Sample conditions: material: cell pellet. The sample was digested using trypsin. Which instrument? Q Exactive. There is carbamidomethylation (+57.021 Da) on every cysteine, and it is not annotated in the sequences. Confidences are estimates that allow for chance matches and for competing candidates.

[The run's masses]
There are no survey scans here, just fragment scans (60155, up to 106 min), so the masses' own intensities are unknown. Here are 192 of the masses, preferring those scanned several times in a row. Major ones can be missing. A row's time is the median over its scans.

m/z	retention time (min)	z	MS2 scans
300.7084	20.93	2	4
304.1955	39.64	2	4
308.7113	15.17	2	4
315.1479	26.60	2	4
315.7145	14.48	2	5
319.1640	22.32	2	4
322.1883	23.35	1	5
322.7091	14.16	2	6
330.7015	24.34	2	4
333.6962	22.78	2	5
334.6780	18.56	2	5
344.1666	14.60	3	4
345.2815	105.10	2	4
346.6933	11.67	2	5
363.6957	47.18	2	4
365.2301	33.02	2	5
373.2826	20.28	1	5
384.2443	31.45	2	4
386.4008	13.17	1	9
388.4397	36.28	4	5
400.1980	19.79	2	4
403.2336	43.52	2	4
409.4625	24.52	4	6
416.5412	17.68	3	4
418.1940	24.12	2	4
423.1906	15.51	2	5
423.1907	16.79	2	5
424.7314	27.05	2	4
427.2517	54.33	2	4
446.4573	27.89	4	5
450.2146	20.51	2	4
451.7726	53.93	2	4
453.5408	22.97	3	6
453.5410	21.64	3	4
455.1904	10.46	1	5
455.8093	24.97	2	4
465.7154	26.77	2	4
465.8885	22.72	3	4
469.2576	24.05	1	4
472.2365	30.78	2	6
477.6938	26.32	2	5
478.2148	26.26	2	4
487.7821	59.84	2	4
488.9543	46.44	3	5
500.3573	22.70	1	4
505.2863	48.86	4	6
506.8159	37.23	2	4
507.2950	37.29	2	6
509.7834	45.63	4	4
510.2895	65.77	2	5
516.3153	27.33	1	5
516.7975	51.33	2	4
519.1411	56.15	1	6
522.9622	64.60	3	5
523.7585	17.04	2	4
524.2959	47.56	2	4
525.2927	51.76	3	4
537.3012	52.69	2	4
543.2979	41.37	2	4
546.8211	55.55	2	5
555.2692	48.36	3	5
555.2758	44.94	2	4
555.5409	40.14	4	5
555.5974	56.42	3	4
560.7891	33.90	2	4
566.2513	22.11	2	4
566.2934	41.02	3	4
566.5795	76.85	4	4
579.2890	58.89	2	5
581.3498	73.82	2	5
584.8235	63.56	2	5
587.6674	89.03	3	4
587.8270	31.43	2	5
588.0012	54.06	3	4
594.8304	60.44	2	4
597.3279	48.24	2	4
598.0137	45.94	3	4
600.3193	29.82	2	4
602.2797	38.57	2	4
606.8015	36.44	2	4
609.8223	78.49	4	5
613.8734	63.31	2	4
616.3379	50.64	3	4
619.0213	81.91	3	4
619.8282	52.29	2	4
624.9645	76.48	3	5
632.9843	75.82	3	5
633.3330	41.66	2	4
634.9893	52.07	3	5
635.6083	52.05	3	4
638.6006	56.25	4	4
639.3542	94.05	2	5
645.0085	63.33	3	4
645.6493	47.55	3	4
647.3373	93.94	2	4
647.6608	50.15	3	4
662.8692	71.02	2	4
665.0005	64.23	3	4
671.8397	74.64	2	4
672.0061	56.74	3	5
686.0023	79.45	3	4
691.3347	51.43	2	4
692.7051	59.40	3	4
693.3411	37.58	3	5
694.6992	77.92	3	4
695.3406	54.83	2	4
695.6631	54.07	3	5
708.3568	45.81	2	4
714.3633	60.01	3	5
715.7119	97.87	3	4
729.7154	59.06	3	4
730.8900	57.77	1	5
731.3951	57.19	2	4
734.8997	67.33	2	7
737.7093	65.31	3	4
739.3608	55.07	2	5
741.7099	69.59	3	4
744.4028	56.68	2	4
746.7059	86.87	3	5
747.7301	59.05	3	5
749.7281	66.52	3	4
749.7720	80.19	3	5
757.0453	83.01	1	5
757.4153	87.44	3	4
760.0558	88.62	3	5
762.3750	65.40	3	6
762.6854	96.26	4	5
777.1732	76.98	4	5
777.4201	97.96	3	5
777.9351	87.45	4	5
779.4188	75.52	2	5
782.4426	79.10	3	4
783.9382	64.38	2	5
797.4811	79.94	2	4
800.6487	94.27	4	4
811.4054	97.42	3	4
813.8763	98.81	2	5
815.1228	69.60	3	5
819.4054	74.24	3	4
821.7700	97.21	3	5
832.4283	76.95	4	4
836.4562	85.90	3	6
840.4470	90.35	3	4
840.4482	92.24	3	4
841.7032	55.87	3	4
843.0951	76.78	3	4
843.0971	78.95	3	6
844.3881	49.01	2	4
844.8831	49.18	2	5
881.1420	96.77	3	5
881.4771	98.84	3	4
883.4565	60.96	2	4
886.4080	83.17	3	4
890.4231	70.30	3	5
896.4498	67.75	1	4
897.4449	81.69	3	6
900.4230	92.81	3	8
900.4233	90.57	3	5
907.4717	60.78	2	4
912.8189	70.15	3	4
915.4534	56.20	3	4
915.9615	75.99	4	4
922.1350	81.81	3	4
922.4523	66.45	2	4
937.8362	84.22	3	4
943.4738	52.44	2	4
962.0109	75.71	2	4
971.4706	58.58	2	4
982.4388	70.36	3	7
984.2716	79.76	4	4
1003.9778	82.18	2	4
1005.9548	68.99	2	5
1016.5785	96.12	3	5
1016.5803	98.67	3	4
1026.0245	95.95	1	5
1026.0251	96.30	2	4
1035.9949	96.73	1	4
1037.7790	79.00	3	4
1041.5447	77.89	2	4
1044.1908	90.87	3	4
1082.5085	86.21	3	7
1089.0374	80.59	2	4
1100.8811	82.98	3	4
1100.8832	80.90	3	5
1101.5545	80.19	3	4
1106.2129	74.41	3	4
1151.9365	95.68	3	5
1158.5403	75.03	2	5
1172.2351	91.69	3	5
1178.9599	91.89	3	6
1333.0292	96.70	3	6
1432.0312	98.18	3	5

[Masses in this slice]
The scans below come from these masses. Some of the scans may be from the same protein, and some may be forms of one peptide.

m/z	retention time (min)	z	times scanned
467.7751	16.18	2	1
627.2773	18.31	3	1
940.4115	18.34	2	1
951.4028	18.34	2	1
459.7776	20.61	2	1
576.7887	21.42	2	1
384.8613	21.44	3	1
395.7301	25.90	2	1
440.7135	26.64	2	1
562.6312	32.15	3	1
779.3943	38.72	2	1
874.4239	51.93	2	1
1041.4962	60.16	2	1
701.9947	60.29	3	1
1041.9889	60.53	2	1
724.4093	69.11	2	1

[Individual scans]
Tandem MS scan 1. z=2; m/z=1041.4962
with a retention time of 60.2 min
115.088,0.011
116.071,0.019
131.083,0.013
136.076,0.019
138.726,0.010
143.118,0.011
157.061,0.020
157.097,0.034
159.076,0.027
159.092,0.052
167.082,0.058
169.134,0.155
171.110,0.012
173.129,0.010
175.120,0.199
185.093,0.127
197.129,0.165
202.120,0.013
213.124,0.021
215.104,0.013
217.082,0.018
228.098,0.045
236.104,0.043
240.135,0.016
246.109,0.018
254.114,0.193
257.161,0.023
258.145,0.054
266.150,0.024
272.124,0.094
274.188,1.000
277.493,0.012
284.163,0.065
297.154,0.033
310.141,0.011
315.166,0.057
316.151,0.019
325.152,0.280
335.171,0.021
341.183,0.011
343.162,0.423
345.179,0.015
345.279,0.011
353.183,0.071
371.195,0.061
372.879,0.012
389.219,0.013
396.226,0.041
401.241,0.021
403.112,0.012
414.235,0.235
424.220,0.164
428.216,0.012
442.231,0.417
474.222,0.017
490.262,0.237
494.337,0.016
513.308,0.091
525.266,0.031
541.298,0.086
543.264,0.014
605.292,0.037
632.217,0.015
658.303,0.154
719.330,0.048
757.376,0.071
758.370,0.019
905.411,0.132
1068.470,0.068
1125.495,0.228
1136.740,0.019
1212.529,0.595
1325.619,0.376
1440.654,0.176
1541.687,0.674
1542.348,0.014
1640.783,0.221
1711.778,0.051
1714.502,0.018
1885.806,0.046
Putative peptide: VPSSAVTDISGYWNDTDVR - 0.99
From: Penicillin-binding protein activator LpoB (FUT82_13795, A0AAE6M7N8, Treponema phagedenis)
Peak labels:
y1	175.120
y2	274.188
y3	389.219
y4	490.262
y5	605.292
y6	719.330
y7	905.411
y8	1068.470
y9	1125.495
y10	1212.529
y11	1325.619
y12	1440.654
y13	1541.687
y14	1640.783
y15	1711.778
b2	197.129
b3	284.163
b4	371.195
b5	442.231
b6	541.298
b8	757.376
y2-NH3	257.161
b3-H2O	266.150
b4-H2O	353.183
b5-H2O	424.220
a2	169.134
a5	414.235
a6	513.308
int(SA-CO)	131.083
int(PS-CO)	157.097
int(SA)	159.076
int(PS-H2O)	167.082
int(PS)	185.093
int(DV)	215.104
int(TD)	217.082
int(SSA-H2O)	228.098
int(SAV-H2O)	240.135
int(SSA)	246.109
int(PSS-H2O)	254.114
int(SAV)	258.145
int(PSS)	272.124
int(VTD)	316.151
int(PSSA)	343.162
int(SSAV)	345.179
imm. Y	136.076
imm. W	159.092

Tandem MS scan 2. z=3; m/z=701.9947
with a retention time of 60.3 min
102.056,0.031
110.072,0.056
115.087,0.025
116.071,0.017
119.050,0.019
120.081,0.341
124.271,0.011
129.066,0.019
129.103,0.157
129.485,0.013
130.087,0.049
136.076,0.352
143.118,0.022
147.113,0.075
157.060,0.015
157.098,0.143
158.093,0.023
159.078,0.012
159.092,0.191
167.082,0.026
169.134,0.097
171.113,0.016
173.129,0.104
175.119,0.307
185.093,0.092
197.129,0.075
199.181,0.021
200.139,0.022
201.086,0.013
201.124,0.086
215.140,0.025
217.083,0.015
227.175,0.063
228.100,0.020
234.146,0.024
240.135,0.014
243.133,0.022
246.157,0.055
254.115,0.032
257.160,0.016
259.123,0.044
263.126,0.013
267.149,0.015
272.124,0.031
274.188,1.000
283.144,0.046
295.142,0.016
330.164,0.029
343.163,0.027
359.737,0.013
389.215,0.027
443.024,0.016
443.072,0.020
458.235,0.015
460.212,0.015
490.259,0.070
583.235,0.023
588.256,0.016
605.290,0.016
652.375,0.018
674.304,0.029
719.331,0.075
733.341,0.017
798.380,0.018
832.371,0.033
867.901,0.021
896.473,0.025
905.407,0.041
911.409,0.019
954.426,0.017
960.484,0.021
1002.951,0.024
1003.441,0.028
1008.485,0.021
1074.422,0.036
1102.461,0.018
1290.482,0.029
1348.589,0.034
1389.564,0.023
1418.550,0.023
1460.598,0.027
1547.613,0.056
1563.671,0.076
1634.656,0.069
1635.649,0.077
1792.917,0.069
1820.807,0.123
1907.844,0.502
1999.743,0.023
Compared with scan 1, this peptide measures about 21.98 Da heavier. The peaks in common include scan 1's b2, y1, y2, y3, y4, y5, y6 and y7. Shifted by that mass: that scan's y13 to 1563.671.
Putative peptide: VPSSAVTDISGYWNDTDVR, carrying a sodium ion in place of a proton (+21.982 Da) at an undetermined site - 0.90
From: Penicillin-binding protein activator LpoB (FUT82_13795, A0AAE6M7N8, Treponema phagedenis)
Peak labels:
y1	175.119
y2	274.188
y3	389.215
y4	490.259
y5	605.290
y6	719.331
y7	905.407
y13	1563.671
y16	1820.807
y17	1907.844
y17++	954.426
y18++	1002.951
b2	197.129
y1-NH3	158.093
y2-NH3	257.160
a2	169.134
int(AV-CO)	143.118
int(PS-CO)	157.098
int(SA)	159.078
int(PS-H2O)	167.082
int(AV)	171.113
int(VT-CO)	173.129
int(PS)	185.093
int(VT)	201.124
int(DT)	217.083
int(PSS-H2O)	254.115
int(PSS)	272.124
int(PSSA)	343.163
imm. Y	136.076
imm. W	159.092

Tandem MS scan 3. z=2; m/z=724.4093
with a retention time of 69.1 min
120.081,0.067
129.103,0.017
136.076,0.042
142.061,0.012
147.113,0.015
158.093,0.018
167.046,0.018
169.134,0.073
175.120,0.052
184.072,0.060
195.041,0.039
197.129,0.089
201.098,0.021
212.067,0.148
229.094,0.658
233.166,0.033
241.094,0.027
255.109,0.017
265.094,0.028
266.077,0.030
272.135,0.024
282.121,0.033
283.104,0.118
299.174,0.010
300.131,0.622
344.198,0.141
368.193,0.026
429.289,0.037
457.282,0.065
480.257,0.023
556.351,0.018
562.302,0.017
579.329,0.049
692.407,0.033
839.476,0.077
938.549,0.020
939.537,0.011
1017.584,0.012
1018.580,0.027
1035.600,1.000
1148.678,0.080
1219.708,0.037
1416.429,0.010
Putative peptide: NNALPVFIVGTFR - 0.99
From: Penicillin-binding protein activator LpoB (FUT82_13795, A0AAE6M7N8, Treponema phagedenis)
Peak labels:
y1	175.120
y4	480.257
y5	579.329
y6	692.407
y7	839.476
y8	938.549
y9	1035.600
y10	1148.678
y11	1219.708
b2	229.094
b3	300.131
y1-NH3	158.093
y5-NH3	562.302
y9-H2O	1017.584
y9-NH3	1018.580
b2-NH3	212.067
b3-H2O	282.121
b3-NH3	283.104
a2	201.098
a3	272.135
int(PV-CO)	169.134
int(PV)	197.129
int(NAL)	299.174
int(PVF)	344.198
int(LPVF)	457.282
int(PVFIV)	556.351
imm. F	120.081

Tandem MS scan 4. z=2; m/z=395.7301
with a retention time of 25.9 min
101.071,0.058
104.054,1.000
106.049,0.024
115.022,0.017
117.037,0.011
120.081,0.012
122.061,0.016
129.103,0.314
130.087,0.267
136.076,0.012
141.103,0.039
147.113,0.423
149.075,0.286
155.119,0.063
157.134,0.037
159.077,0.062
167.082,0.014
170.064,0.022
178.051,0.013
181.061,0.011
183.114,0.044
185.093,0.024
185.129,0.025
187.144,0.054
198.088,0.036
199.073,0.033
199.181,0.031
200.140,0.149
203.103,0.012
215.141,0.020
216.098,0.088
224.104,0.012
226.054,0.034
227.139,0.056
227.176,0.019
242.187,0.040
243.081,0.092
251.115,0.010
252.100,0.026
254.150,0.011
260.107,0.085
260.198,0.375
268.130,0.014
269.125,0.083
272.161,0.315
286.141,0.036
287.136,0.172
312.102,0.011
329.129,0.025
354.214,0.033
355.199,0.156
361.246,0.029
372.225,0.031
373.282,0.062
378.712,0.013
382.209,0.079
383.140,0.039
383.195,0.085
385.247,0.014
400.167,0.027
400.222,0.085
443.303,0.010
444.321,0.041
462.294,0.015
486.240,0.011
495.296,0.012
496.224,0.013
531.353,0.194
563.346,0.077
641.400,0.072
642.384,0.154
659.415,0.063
Putative peptide: MQSAIIK - 0.99
From: Penicillin-binding protein activator LpoB (FUT82_13795, A0AAE6M7N8, Treponema phagedenis)
Peak labels:
y1	147.113
y2	260.198
y3	373.282
y4	444.321
y5	531.353
y6	659.415
b2	260.107
y1-H2O	129.103
y1-NH3	130.087
y2-H2O	242.187
y6-H2O	641.400
y6-NH3	642.384
b2-NH3	243.081
b3-H2O	329.129
b4-H2O	400.167
int(AI-CO)	157.134
int(SA)	159.077
int(AI)	185.129
int(QS-H2O)	198.088
int(II-CO)	199.181
int(QS)	216.098
int(II)	227.176
int(SAI-H2O)	254.150
int(QSA-H2O)	269.125
int(SAI)	272.161
int(QSA)	287.136
int(SAII)	385.247
int(QSAI)	400.222
imm. Q	101.071
imm. M	104.054

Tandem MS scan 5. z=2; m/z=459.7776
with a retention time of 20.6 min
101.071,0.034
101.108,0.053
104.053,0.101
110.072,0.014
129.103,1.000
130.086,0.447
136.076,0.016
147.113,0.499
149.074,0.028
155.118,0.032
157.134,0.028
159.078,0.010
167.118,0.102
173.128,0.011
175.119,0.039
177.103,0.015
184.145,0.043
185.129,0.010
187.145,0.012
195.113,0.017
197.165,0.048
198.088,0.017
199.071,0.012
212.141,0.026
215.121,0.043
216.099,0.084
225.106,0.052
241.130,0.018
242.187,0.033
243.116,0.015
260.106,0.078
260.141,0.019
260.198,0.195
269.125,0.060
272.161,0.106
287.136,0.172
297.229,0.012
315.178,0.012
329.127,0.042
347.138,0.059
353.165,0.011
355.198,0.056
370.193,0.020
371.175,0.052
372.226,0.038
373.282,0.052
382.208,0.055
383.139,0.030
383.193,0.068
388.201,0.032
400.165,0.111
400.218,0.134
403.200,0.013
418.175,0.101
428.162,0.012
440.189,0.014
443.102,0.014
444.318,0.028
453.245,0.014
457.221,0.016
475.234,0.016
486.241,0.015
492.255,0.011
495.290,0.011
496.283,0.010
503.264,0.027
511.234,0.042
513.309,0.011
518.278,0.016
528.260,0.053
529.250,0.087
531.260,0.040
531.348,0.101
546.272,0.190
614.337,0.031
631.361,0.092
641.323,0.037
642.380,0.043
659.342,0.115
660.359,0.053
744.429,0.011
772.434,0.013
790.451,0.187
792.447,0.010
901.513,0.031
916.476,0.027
Against scan 4, this peptide measures about 128.10 Da heavier. The peaks in common include that scan's y1, y2, y3, y4 and y5. Moved by the same mass: scan 4's b2 to 388.201 (b3 here).
Putative peptide: KMQSAIIK - 0.99
From: Penicillin-binding protein activator LpoB (FUT82_13795, A0AAE6M7N8, Treponema phagedenis)
Peak labels:
y1	147.113
y2	260.198
y3	373.282
y4	444.318
y5	531.348
y7	790.451
b2	260.141
b3	388.201
b4	475.234
b5	546.272
b7	772.434
y1-H2O	129.103
y1-NH3	130.086
y2-H2O	242.187
y6-NH3	642.380
b2-NH3	243.116
b3-H2O	370.193
b3-NH3	371.175
b4-H2O	457.221
b5-H2O	528.260
b5-NH3	529.250
a1	101.108
a5	518.278
int(AI-CO)	157.134
int(SA)	159.078
int(AI)	185.129
int(QS-H2O)	198.088
int(QS)	216.099
int(MQ)	260.106
int(QSA-H2O)	269.125
int(SAI)	272.161
int(QSA)	287.136
int(MQS-H2O)	329.127
int(MQS)	347.138
int(QSAI)	400.218
int(MQSA)	418.175
imm. Q	101.071
imm. M	104.053

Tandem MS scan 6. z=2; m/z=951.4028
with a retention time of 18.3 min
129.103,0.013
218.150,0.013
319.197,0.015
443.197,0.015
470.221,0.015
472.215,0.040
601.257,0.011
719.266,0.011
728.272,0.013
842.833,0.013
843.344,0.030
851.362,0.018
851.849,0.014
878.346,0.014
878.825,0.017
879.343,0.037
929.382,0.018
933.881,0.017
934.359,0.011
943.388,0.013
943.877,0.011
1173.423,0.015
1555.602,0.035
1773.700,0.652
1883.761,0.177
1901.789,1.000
Putative peptide: AERDEQNMGNASEETAK with a sodium ion in place of a proton (+21.982 Da); the site is not settled - 0.40 or something unlisted - 0.60
From: Penicillin-binding protein activator LpoB (FUT82_13795, A0AAE6M7N8, Treponema phagedenis), if the peptide is right
Peak labels:
y2	218.150
y3	319.197
y4	470.221
y15++	851.362
b4	472.215
b5	601.257
b15++	842.833
b16++	878.346
y1-H2O	129.103
precursor	1901.789

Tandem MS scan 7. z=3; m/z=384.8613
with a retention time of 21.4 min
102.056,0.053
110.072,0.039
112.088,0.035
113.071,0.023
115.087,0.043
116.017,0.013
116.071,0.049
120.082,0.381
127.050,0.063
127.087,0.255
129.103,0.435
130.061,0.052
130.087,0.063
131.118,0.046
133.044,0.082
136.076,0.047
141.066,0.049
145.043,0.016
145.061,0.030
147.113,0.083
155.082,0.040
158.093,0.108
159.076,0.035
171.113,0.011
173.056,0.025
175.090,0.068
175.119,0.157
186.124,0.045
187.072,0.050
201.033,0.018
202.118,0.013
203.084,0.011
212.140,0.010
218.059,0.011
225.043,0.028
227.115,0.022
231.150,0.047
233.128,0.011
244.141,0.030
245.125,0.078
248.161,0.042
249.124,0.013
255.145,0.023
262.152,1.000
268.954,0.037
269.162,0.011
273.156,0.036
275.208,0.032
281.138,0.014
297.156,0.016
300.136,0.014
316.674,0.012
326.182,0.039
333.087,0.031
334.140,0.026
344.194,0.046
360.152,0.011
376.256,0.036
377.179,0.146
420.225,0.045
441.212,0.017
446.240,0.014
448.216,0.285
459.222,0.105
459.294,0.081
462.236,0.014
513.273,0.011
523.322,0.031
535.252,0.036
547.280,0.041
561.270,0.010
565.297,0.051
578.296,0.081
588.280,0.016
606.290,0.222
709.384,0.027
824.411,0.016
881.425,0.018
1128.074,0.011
Putative peptide: SGKADFVADSR - 0.99
From: Penicillin-binding protein activator LpoB (FUT82_13795, A0AAE6M7N8, Treponema phagedenis)
Peak labels:
y1	175.119
y2	262.152
y3	377.179
y4	448.216
y5	547.280
b2	145.061
b3	273.156
b4	344.194
b5	459.222
b6	606.290
y1-NH3	158.093
y2-H2O	244.141
y2-NH3	245.125
y3-NH3	360.152
b2-H2O	127.050
b3-H2O	255.145
b4-H2O	326.182
b5-H2O	441.212
b6-H2O	588.280
a6	578.296
int(AD-CO)	159.076
int(VA)	171.113
int(GK)	186.124
int(AD)	187.072
int(ADF)	334.140
int(KADF)	462.236
imm. R-NH3	112.088
imm. F	120.082

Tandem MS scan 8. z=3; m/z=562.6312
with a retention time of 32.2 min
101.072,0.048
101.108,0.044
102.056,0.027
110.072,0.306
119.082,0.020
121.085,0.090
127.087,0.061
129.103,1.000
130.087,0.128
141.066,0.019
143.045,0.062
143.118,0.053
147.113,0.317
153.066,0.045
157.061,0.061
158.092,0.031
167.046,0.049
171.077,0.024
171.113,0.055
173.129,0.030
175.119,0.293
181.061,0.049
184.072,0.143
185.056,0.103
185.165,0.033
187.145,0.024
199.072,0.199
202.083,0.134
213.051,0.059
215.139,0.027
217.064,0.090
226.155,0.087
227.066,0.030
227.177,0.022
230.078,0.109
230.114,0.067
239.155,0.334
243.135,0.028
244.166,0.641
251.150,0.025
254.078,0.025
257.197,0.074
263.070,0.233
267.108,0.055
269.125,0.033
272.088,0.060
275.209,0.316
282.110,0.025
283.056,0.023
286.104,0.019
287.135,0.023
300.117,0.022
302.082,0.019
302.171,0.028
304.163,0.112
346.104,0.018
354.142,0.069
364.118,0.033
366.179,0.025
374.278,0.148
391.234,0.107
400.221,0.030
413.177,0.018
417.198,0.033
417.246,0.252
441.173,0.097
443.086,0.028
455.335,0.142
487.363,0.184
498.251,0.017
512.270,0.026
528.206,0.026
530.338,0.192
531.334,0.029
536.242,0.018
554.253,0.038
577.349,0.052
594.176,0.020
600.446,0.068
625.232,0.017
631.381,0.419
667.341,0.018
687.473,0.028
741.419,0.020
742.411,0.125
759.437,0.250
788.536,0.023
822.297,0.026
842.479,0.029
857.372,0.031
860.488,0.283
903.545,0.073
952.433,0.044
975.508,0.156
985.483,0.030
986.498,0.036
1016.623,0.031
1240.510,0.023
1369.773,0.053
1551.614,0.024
Putative peptide: NDSSEHIDTSIIVKK - 0.99
From: Penicillin-binding protein activator LpoB (FUT82_13795, A0AAE6M7N8, Treponema phagedenis)
Peak labels:
y1	147.113
y2	275.209
y3	374.278
y4	487.363
y5	600.446
y6	687.473
y7	788.536
y8	903.545
y10++	577.349
y12	1369.773
b2	230.078
y1-H2O	129.103
y1-NH3	130.087
y2-H2O	257.197
b2-NH3	213.051
b8-NH3++	441.173
a2	202.083
int(TSI)	302.171
int(SEH)	354.142
int(HID)	366.179
int(IDTS)	417.198
imm. K	101.108
imm. E	102.056
imm. H	110.072
Further peaks fit a co-eluting peptide: M[Oxidation]DTQTILER, charge 2, m/z 561.78; its peaks: y1 175.119, b2 263.070, y2 304.163, b3 364.118, y3 417.246, y5 631.381, y6 759.437, y7 860.488, y8 975.508

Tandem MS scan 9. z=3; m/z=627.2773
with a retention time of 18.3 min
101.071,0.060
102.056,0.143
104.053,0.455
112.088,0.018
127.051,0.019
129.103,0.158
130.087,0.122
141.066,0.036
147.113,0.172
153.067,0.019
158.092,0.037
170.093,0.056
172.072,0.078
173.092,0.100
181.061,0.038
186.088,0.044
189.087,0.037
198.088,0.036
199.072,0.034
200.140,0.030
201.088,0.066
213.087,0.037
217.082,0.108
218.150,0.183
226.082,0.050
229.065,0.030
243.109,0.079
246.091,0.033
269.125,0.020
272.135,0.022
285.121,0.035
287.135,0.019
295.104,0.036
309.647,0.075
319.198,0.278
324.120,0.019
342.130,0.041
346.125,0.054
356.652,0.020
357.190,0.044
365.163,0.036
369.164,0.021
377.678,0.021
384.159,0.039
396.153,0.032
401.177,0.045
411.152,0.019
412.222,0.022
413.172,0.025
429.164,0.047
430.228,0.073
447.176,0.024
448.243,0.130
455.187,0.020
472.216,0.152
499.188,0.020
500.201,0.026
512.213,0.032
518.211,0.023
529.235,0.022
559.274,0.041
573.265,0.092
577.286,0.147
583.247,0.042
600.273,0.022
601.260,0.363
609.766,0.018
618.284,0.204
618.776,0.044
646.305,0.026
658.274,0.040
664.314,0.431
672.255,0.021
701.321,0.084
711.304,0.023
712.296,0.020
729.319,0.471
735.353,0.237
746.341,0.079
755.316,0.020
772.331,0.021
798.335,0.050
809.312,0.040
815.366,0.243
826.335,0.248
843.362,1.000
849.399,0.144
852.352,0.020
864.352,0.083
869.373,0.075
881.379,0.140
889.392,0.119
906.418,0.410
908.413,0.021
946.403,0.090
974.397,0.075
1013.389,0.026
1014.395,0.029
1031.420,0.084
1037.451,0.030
Putative peptide: AERDEQNMGNASEETAK - 0.99
From: Penicillin-binding protein activator LpoB (FUT82_13795, A0AAE6M7N8, Treponema phagedenis)
Peak labels:
y1	147.113
y2	218.150
y3	319.198
y4	448.243
y5	577.286
y6	664.314
y7	735.353
y8	849.399
y9	906.418
y10	1037.451
b2	201.088
b3	357.190
b4	472.216
b5	601.260
b6	729.319
b6++	365.163
b7	843.362
b8	974.397
b9	1031.420
y1-H2O	129.103
y1-NH3	130.087
y2-H2O	200.140
y4-H2O	430.228
y5-H2O	559.274
y6-H2O	646.305
y9-NH3	889.392
b3-H2O++	170.093
b4-NH3	455.187
b5-H2O	583.247
b6-H2O	711.304
b6-NH3	712.296
b6-NH3++	356.652
b7-NH3	826.335
b9-NH3	1014.395
a2	173.092
a5	573.265
a6	701.321
a7	815.366
a8	946.403
int(NA-CO)	158.092
int(GN)	172.072
int(NA)	186.088
int(SE-CO)	189.087
int(SE-H2O)	199.072
int(SE)	217.082
int(QN)	243.109
int(NM)	246.091
int(RD)	272.135
int(SEE)	346.125
int(ERD)	401.177
int(SEET)	447.176
int(RDEQ)	529.235
imm. Q	101.071
imm. E	102.056
imm. M	104.053
imm. R-NH3	112.088

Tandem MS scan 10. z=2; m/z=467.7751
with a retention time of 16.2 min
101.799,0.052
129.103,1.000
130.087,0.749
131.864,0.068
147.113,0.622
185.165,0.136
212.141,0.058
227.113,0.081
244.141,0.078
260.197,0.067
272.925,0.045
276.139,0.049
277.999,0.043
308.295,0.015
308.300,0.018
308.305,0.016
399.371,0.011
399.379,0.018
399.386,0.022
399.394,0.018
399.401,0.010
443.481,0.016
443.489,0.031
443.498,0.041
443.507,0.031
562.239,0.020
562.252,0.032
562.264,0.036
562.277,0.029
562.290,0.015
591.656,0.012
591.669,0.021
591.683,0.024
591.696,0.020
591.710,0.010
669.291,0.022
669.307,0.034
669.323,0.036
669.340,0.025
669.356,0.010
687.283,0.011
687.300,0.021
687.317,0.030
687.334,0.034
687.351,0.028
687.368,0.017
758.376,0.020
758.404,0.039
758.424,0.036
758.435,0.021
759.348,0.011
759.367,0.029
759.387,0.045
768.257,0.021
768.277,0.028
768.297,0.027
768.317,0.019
Compared with scan 5, the neutral mass is about 16.00 Da heavier. Shared peaks include that scan's y1 and y2. Moved by the same mass: scan 5's b2 to 276.139, b5 to 562.264.
Putative peptide: KM[Oxidation]QSAIIK - 0.95
From: Penicillin-binding protein activator LpoB (FUT82_13795, A0AAE6M7N8, Treponema phagedenis)
Peak labels:
y1	147.113
y2	260.197
b2	276.139
b5	562.264
y1-H2O	129.103
y1-NH3	130.087
b2-CH4SO	212.141

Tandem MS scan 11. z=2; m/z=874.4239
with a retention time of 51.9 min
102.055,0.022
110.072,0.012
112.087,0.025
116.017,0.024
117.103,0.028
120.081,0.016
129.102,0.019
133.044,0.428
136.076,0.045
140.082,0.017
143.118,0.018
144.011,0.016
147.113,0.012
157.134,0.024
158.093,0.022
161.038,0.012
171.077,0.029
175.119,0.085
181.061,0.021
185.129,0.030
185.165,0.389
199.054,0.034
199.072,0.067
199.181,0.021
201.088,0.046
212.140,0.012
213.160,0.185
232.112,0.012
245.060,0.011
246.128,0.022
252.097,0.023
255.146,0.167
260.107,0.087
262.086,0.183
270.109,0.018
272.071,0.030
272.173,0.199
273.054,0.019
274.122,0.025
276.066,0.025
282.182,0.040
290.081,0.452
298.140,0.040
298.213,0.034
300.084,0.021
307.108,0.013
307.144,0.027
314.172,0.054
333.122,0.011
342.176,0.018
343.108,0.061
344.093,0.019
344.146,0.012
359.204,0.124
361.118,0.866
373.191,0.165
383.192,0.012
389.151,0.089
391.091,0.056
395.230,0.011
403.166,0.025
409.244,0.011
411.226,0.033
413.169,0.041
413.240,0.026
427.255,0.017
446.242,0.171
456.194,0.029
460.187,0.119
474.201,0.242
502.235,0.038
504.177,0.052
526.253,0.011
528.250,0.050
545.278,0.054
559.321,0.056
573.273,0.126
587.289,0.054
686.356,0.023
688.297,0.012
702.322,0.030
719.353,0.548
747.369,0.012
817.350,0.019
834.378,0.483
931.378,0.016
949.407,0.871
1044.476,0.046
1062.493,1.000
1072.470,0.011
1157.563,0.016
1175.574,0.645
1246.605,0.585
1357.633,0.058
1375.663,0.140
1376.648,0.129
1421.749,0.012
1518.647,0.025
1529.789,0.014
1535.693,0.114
Putative peptide: IVCEALIDDCISSPR - 0.99
From: Penicillin-binding protein activator LpoB (FUT82_13795, A0AAE6M7N8, Treponema phagedenis)
Peak labels:
y1	175.119
y2	272.173
y3	359.204
y4	446.242
y5	559.321
y6	719.353
y7	834.378
y8	949.407
y9	1062.493
y10	1175.574
y11	1246.605
y12	1375.663
y13	1535.693
b2	213.160
b3	373.191
b4	502.235
b5	573.273
b6	686.356
y1-NH3	158.093
y2-NH3	255.146
y3-NH3	342.176
y6-NH3	702.322
y7-NH3	817.350
y9-H2O	1044.476
y10-H2O	1157.563
a2	185.165
a5	545.278
int(AL-CO)	157.134
int(AL)	185.129
int(EA)	201.088
int(VC-CO)	232.112
int(CI-CO)	246.128
int(VC)	260.107
int(CE-CO)	262.086
int(CE-H2O)	272.071
int(CI)	274.122
int(DC)	276.066
int(CE)	290.081
int(ALI)	298.213
int(EAL)	314.172
int(CEA-H2O)	343.108
int(IDD)	344.146
int(CEA)	361.118
int(VCE)	389.151
int(DDC)	391.091
int(ALID)	413.240
int(EALI)	427.255
int(VCEA)	460.187
int(CEAL)	474.201
int(IDDC)	504.177
imm. E	102.055
imm. R-NH3	112.087
imm. C(cam)	133.044

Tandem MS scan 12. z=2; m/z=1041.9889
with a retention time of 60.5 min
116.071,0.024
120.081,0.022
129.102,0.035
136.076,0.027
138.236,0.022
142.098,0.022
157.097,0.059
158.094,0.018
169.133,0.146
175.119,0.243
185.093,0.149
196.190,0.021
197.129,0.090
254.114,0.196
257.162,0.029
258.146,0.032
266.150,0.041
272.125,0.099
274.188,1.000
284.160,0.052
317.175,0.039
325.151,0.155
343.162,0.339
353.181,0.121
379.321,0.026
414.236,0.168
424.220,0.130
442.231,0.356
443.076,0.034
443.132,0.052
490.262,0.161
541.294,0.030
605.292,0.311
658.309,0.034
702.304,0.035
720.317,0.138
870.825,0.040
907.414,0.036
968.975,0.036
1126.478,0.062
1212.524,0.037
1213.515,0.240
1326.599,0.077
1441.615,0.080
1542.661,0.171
Against scan 1, the neutral mass is about 0.99 Da heavier. The peaks in common include that scan's b2, b3, b5, b6, y1, y2, y4 and y5. Shifted by that mass: that scan's y6 to 720.317, y9 to 1126.478, y10 to 1213.515, y11 to 1326.599, y12 to 1441.615.
Putative peptide: VPSSAVTDISGYWN[Deamidated]DTDVR - 0.99
From: Penicillin-binding protein activator LpoB (FUT82_13795, A0AAE6M7N8, Treponema phagedenis)
Peak labels:
y1	175.119
y2	274.188
y4	490.262
y5	605.292
y6	720.317
y9	1126.478
y10	1213.515
y11	1326.599
y12	1441.615
y13	1542.661
b2	197.129
b3	284.160
b5	442.231
b6	541.294
y1-NH3	158.094
y2-NH3	257.162
y6-H2O	702.304
b3-H2O	266.150
b4-H2O	353.181
b5-H2O	424.220
a2	169.133
a5	414.236
int(PS-CO)	157.097
int(PS)	185.093
int(PSS-H2O)	254.114
int(SAV)	258.146
int(PSS)	272.125
int(PSSA)	343.162
imm. Y	136.076

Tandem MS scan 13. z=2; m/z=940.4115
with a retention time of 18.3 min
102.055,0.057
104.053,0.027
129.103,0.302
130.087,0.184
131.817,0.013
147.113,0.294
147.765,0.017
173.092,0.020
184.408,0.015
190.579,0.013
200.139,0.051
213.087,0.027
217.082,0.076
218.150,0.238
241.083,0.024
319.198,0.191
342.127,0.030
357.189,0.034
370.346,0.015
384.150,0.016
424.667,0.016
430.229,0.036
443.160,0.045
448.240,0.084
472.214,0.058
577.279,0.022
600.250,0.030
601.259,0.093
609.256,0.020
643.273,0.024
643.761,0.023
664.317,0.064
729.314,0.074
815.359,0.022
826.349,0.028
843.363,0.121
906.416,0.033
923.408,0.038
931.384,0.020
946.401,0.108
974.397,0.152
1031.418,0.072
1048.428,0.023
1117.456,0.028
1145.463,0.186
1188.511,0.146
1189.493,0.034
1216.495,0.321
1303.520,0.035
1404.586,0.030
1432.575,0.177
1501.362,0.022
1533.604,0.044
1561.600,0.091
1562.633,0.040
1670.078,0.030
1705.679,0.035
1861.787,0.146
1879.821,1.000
The same neutral mass as scan 9, in a different charge state and at about the same time. The peaks in common include scan 9's b9, y1, y2, y3, y4, y5, y6 and y9.
Putative peptide: AERDEQNMGNASEETAK - 0.99
From: Penicillin-binding protein activator LpoB (FUT82_13795, A0AAE6M7N8, Treponema phagedenis)
Peak labels:
y1	147.113
y2	218.150
y3	319.198
y4	448.240
y5	577.279
y6	664.317
y9	906.416
b3	357.189
b4	472.214
b5	601.259
b6	729.314
b7	843.363
b8	974.397
b9	1031.418
b10	1145.463
b11	1216.495
b12	1303.520
b13	1432.575
b14	1561.600
y1-H2O	129.103
y1-NH3	130.087
y2-H2O	200.139
y4-H2O	430.229
b11-NH3++	600.250
b12-H2O++	643.273
b12-NH3++	643.761
a2	173.092
a7	815.359
a8	946.401
a11	1188.511
a13	1404.586
int(SE)	217.082
imm. E	102.055
imm. M	104.053

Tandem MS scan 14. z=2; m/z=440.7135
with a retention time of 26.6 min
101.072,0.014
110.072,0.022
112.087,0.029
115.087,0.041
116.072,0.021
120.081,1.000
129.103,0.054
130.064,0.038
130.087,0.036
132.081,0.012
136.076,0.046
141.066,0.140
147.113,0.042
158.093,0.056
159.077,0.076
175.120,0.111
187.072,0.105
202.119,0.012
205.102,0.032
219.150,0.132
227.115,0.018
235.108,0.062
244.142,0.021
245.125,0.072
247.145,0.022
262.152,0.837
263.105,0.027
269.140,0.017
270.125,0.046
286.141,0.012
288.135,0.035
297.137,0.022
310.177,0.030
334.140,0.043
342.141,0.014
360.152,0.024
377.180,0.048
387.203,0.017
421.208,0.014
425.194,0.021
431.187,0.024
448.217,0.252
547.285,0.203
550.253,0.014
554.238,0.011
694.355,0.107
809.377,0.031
Against scan 7, the neutral mass is about 272.15 Da lighter. Recurring here: that scan's y1, y2, y3, y4 and y5. Shifted by that mass: scan 7's b5 to 187.072 (b2 here), b6 to 334.140 (b3 here).
Putative peptide: ADFVADSR - 0.99
From: Penicillin-binding protein activator LpoB (FUT82_13795, A0AAE6M7N8, Treponema phagedenis)
Peak labels:
y1	175.120
y2	262.152
y3	377.180
y4	448.217
y5	547.285
y6	694.355
y7	809.377
b2	187.072
b3	334.140
y1-NH3	158.093
y2-H2O	244.142
y2-NH3	245.125
y3-NH3	360.152
y4-NH3	431.187
a2	159.077
int(FV-CO)	219.150
int(DF-CO)	235.108
int(FV)	247.145
int(DF)	263.105
int(VAD)	286.141
imm. R-NH3	112.087
imm. F	120.081

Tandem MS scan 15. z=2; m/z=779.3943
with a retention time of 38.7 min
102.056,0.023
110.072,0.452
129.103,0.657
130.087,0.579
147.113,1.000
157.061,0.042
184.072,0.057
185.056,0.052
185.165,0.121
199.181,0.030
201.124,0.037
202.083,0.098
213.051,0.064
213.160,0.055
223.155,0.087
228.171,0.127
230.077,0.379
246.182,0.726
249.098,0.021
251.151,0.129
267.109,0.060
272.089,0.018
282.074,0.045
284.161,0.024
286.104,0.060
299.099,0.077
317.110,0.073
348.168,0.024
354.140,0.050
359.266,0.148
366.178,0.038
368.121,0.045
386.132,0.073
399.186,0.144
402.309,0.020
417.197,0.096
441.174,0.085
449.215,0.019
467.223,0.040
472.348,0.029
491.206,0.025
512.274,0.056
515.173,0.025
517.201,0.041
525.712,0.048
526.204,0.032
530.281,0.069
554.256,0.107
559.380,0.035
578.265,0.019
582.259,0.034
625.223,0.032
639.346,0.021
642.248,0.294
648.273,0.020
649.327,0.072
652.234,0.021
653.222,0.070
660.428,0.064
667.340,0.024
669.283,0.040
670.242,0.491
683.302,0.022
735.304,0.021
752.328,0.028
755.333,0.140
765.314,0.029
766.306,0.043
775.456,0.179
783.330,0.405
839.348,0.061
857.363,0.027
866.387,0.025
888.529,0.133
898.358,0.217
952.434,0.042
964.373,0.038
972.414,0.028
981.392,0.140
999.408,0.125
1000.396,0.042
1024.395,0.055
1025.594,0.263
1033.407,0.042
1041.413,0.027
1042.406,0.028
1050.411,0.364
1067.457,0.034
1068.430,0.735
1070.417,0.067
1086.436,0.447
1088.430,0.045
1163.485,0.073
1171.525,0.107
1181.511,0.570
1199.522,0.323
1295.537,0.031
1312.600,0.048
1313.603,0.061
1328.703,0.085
Compared with scan 8, the neutral mass is about 128.10 Da lighter. The peaks in common include scan 8's b2 and y1. Shifted by that mass: that scan's y3 to 246.182 (y2 here), y4 to 359.266 (y3 here), y5 to 472.348 (y4 here), y6 to 559.380 (y5 here), y7 to 660.428 (y6 here).
Putative peptide: NDSSEHIDTSIIVK - 0.99
From: Penicillin-binding protein activator LpoB (FUT82_13795, A0AAE6M7N8, Treponema phagedenis)
Peak labels:
y1	147.113
y2	246.182
y3	359.266
y4	472.348
y5	559.380
y6	660.428
y7	775.456
y8	888.529
y9	1025.594
y12	1328.703
b2	230.077
b3	317.110
b6	670.242
b7	783.330
b8	898.358
b9	999.408
b10	1086.436
b11	1199.522
b12	1312.600
y1-H2O	129.103
y1-NH3	130.087
y2-H2O	228.171
b2-NH3	213.051
b3-H2O	299.099
b4-H2O	386.132
b5-H2O	515.173
b6-H2O	652.234
b6-NH3	653.222
b7-H2O	765.314
b7-NH3	766.306
b8-NH3++	441.174
b9-H2O	981.392
b9-H2O++	491.206
b10-H2O	1068.430
b11-H2O	1181.511
a2	202.083
a6	642.248
a7	755.333
a11	1171.525
int(IV-CO)	185.165
int(SI)	201.124
int(IV)	213.160
int(HI-CO)	223.155
int(EH-H2O)	249.098
int(HI)	251.151
int(EH)	267.109
int(SEH)	354.140
int(HID)	366.178
int(IDTS)	417.197
int(SEHI)	467.223
imm. E	102.056
imm. H	110.072
b12 isotope	1313.603

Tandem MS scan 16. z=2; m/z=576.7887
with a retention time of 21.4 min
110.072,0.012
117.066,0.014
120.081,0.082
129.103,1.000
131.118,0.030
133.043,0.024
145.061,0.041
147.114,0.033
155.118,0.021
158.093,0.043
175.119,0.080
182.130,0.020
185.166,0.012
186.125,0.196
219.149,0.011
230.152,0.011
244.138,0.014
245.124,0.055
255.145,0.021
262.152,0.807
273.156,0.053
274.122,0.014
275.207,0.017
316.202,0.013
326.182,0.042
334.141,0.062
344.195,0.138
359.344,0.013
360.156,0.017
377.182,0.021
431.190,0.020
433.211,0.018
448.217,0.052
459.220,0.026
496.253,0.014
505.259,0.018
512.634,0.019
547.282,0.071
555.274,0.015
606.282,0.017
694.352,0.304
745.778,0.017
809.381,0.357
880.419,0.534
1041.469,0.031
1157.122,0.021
The same neutral mass as scan 7, in a different charge state and at about the same time. Recurring here: that scan's b4, b5, b6, y1, y2, y3, y4 and y5.
Putative peptide: SGKADFVADSR - 0.99
From: Penicillin-binding protein activator LpoB (FUT82_13795, A0AAE6M7N8, Treponema phagedenis)
Peak labels:
y1	175.119
y2	262.152
y3	377.182
y4	448.217
y5	547.282
y6	694.352
y7	809.381
y8	880.419
b2	145.061
b3	273.156
b4	344.195
b5	459.220
b6	606.282
y1-NH3	158.093
y2-H2O	244.138
y2-NH3	245.124
y3-NH3	360.156
y4-NH3	431.190
y9-NH3++	496.253
b3-H2O	255.145
b4-H2O	326.182
a2	117.066
a4	316.202
int(GK)	186.125
int(ADF)	334.141
int(ADFV)	433.211
imm. F	120.081

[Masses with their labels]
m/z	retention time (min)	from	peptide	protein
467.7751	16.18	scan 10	KM[Oxidation]QSAIIK	Penicillin-binding protein activator LpoB (A0AAE6M7N8)
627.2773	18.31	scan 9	AERDEQNMGNASEETAK	Penicillin-binding protein activator LpoB (A0AAE6M7N8)
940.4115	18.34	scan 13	AERDEQNMGNASEETAK	Penicillin-binding protein activator LpoB (A0AAE6M7N8)
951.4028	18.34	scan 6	AERDEQNMGNASEETAK, carrying a sodium ion in place of a proton (+21.982 Da) at an undetermined site (only a guess)	Penicillin-binding protein activator LpoB (A0AAE6M7N8), if the peptide is right
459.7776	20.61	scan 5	KMQSAIIK	Penicillin-binding protein activator LpoB (A0AAE6M7N8)
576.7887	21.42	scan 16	SGKADFVADSR	Penicillin-binding protein activator LpoB (A0AAE6M7N8)
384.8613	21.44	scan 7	SGKADFVADSR	Penicillin-binding protein activator LpoB (A0AAE6M7N8)
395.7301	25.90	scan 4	MQSAIIK	Penicillin-binding protein activator LpoB (A0AAE6M7N8)
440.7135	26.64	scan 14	ADFVADSR	Penicillin-binding protein activator LpoB (A0AAE6M7N8)
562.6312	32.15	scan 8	NDSSEHIDTSIIVKK	Penicillin-binding protein activator LpoB (A0AAE6M7N8)
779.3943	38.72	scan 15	NDSSEHIDTSIIVK	Penicillin-binding protein activator LpoB (A0AAE6M7N8)
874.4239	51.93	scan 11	IVCEALIDDCISSPR	Penicillin-binding protein activator LpoB (A0AAE6M7N8)
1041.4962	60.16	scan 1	VPSSAVTDISGYWNDTDVR	Penicillin-binding protein activator LpoB (A0AAE6M7N8)
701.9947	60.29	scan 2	VPSSAVTDISGYWNDTDVR with a sodium ion in place of a proton (+21.982 Da); the site is not settled	Penicillin-binding protein activator LpoB (A0AAE6M7N8)
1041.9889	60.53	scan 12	VPSSAVTDISGYWN[Deamidated]DTDVR	Penicillin-binding protein activator LpoB (A0AAE6M7N8)
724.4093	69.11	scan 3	NNALPVFIVGTFR	Penicillin-binding protein activator LpoB (A0AAE6M7N8)

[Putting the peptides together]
- Scans 1, 2, 3, 4, 5, 7, 8, 9, 10, 11, 12, 13, 14, 15 and 16: 10 peptides of Penicillin-binding protein activator LpoB (FUT82_13795, A0AAE6M7N8, Treponema phagedenis). These scans cover residues 28-61, 69-114 and 121-137 of its 202 residues. Scan 6 may belong here too.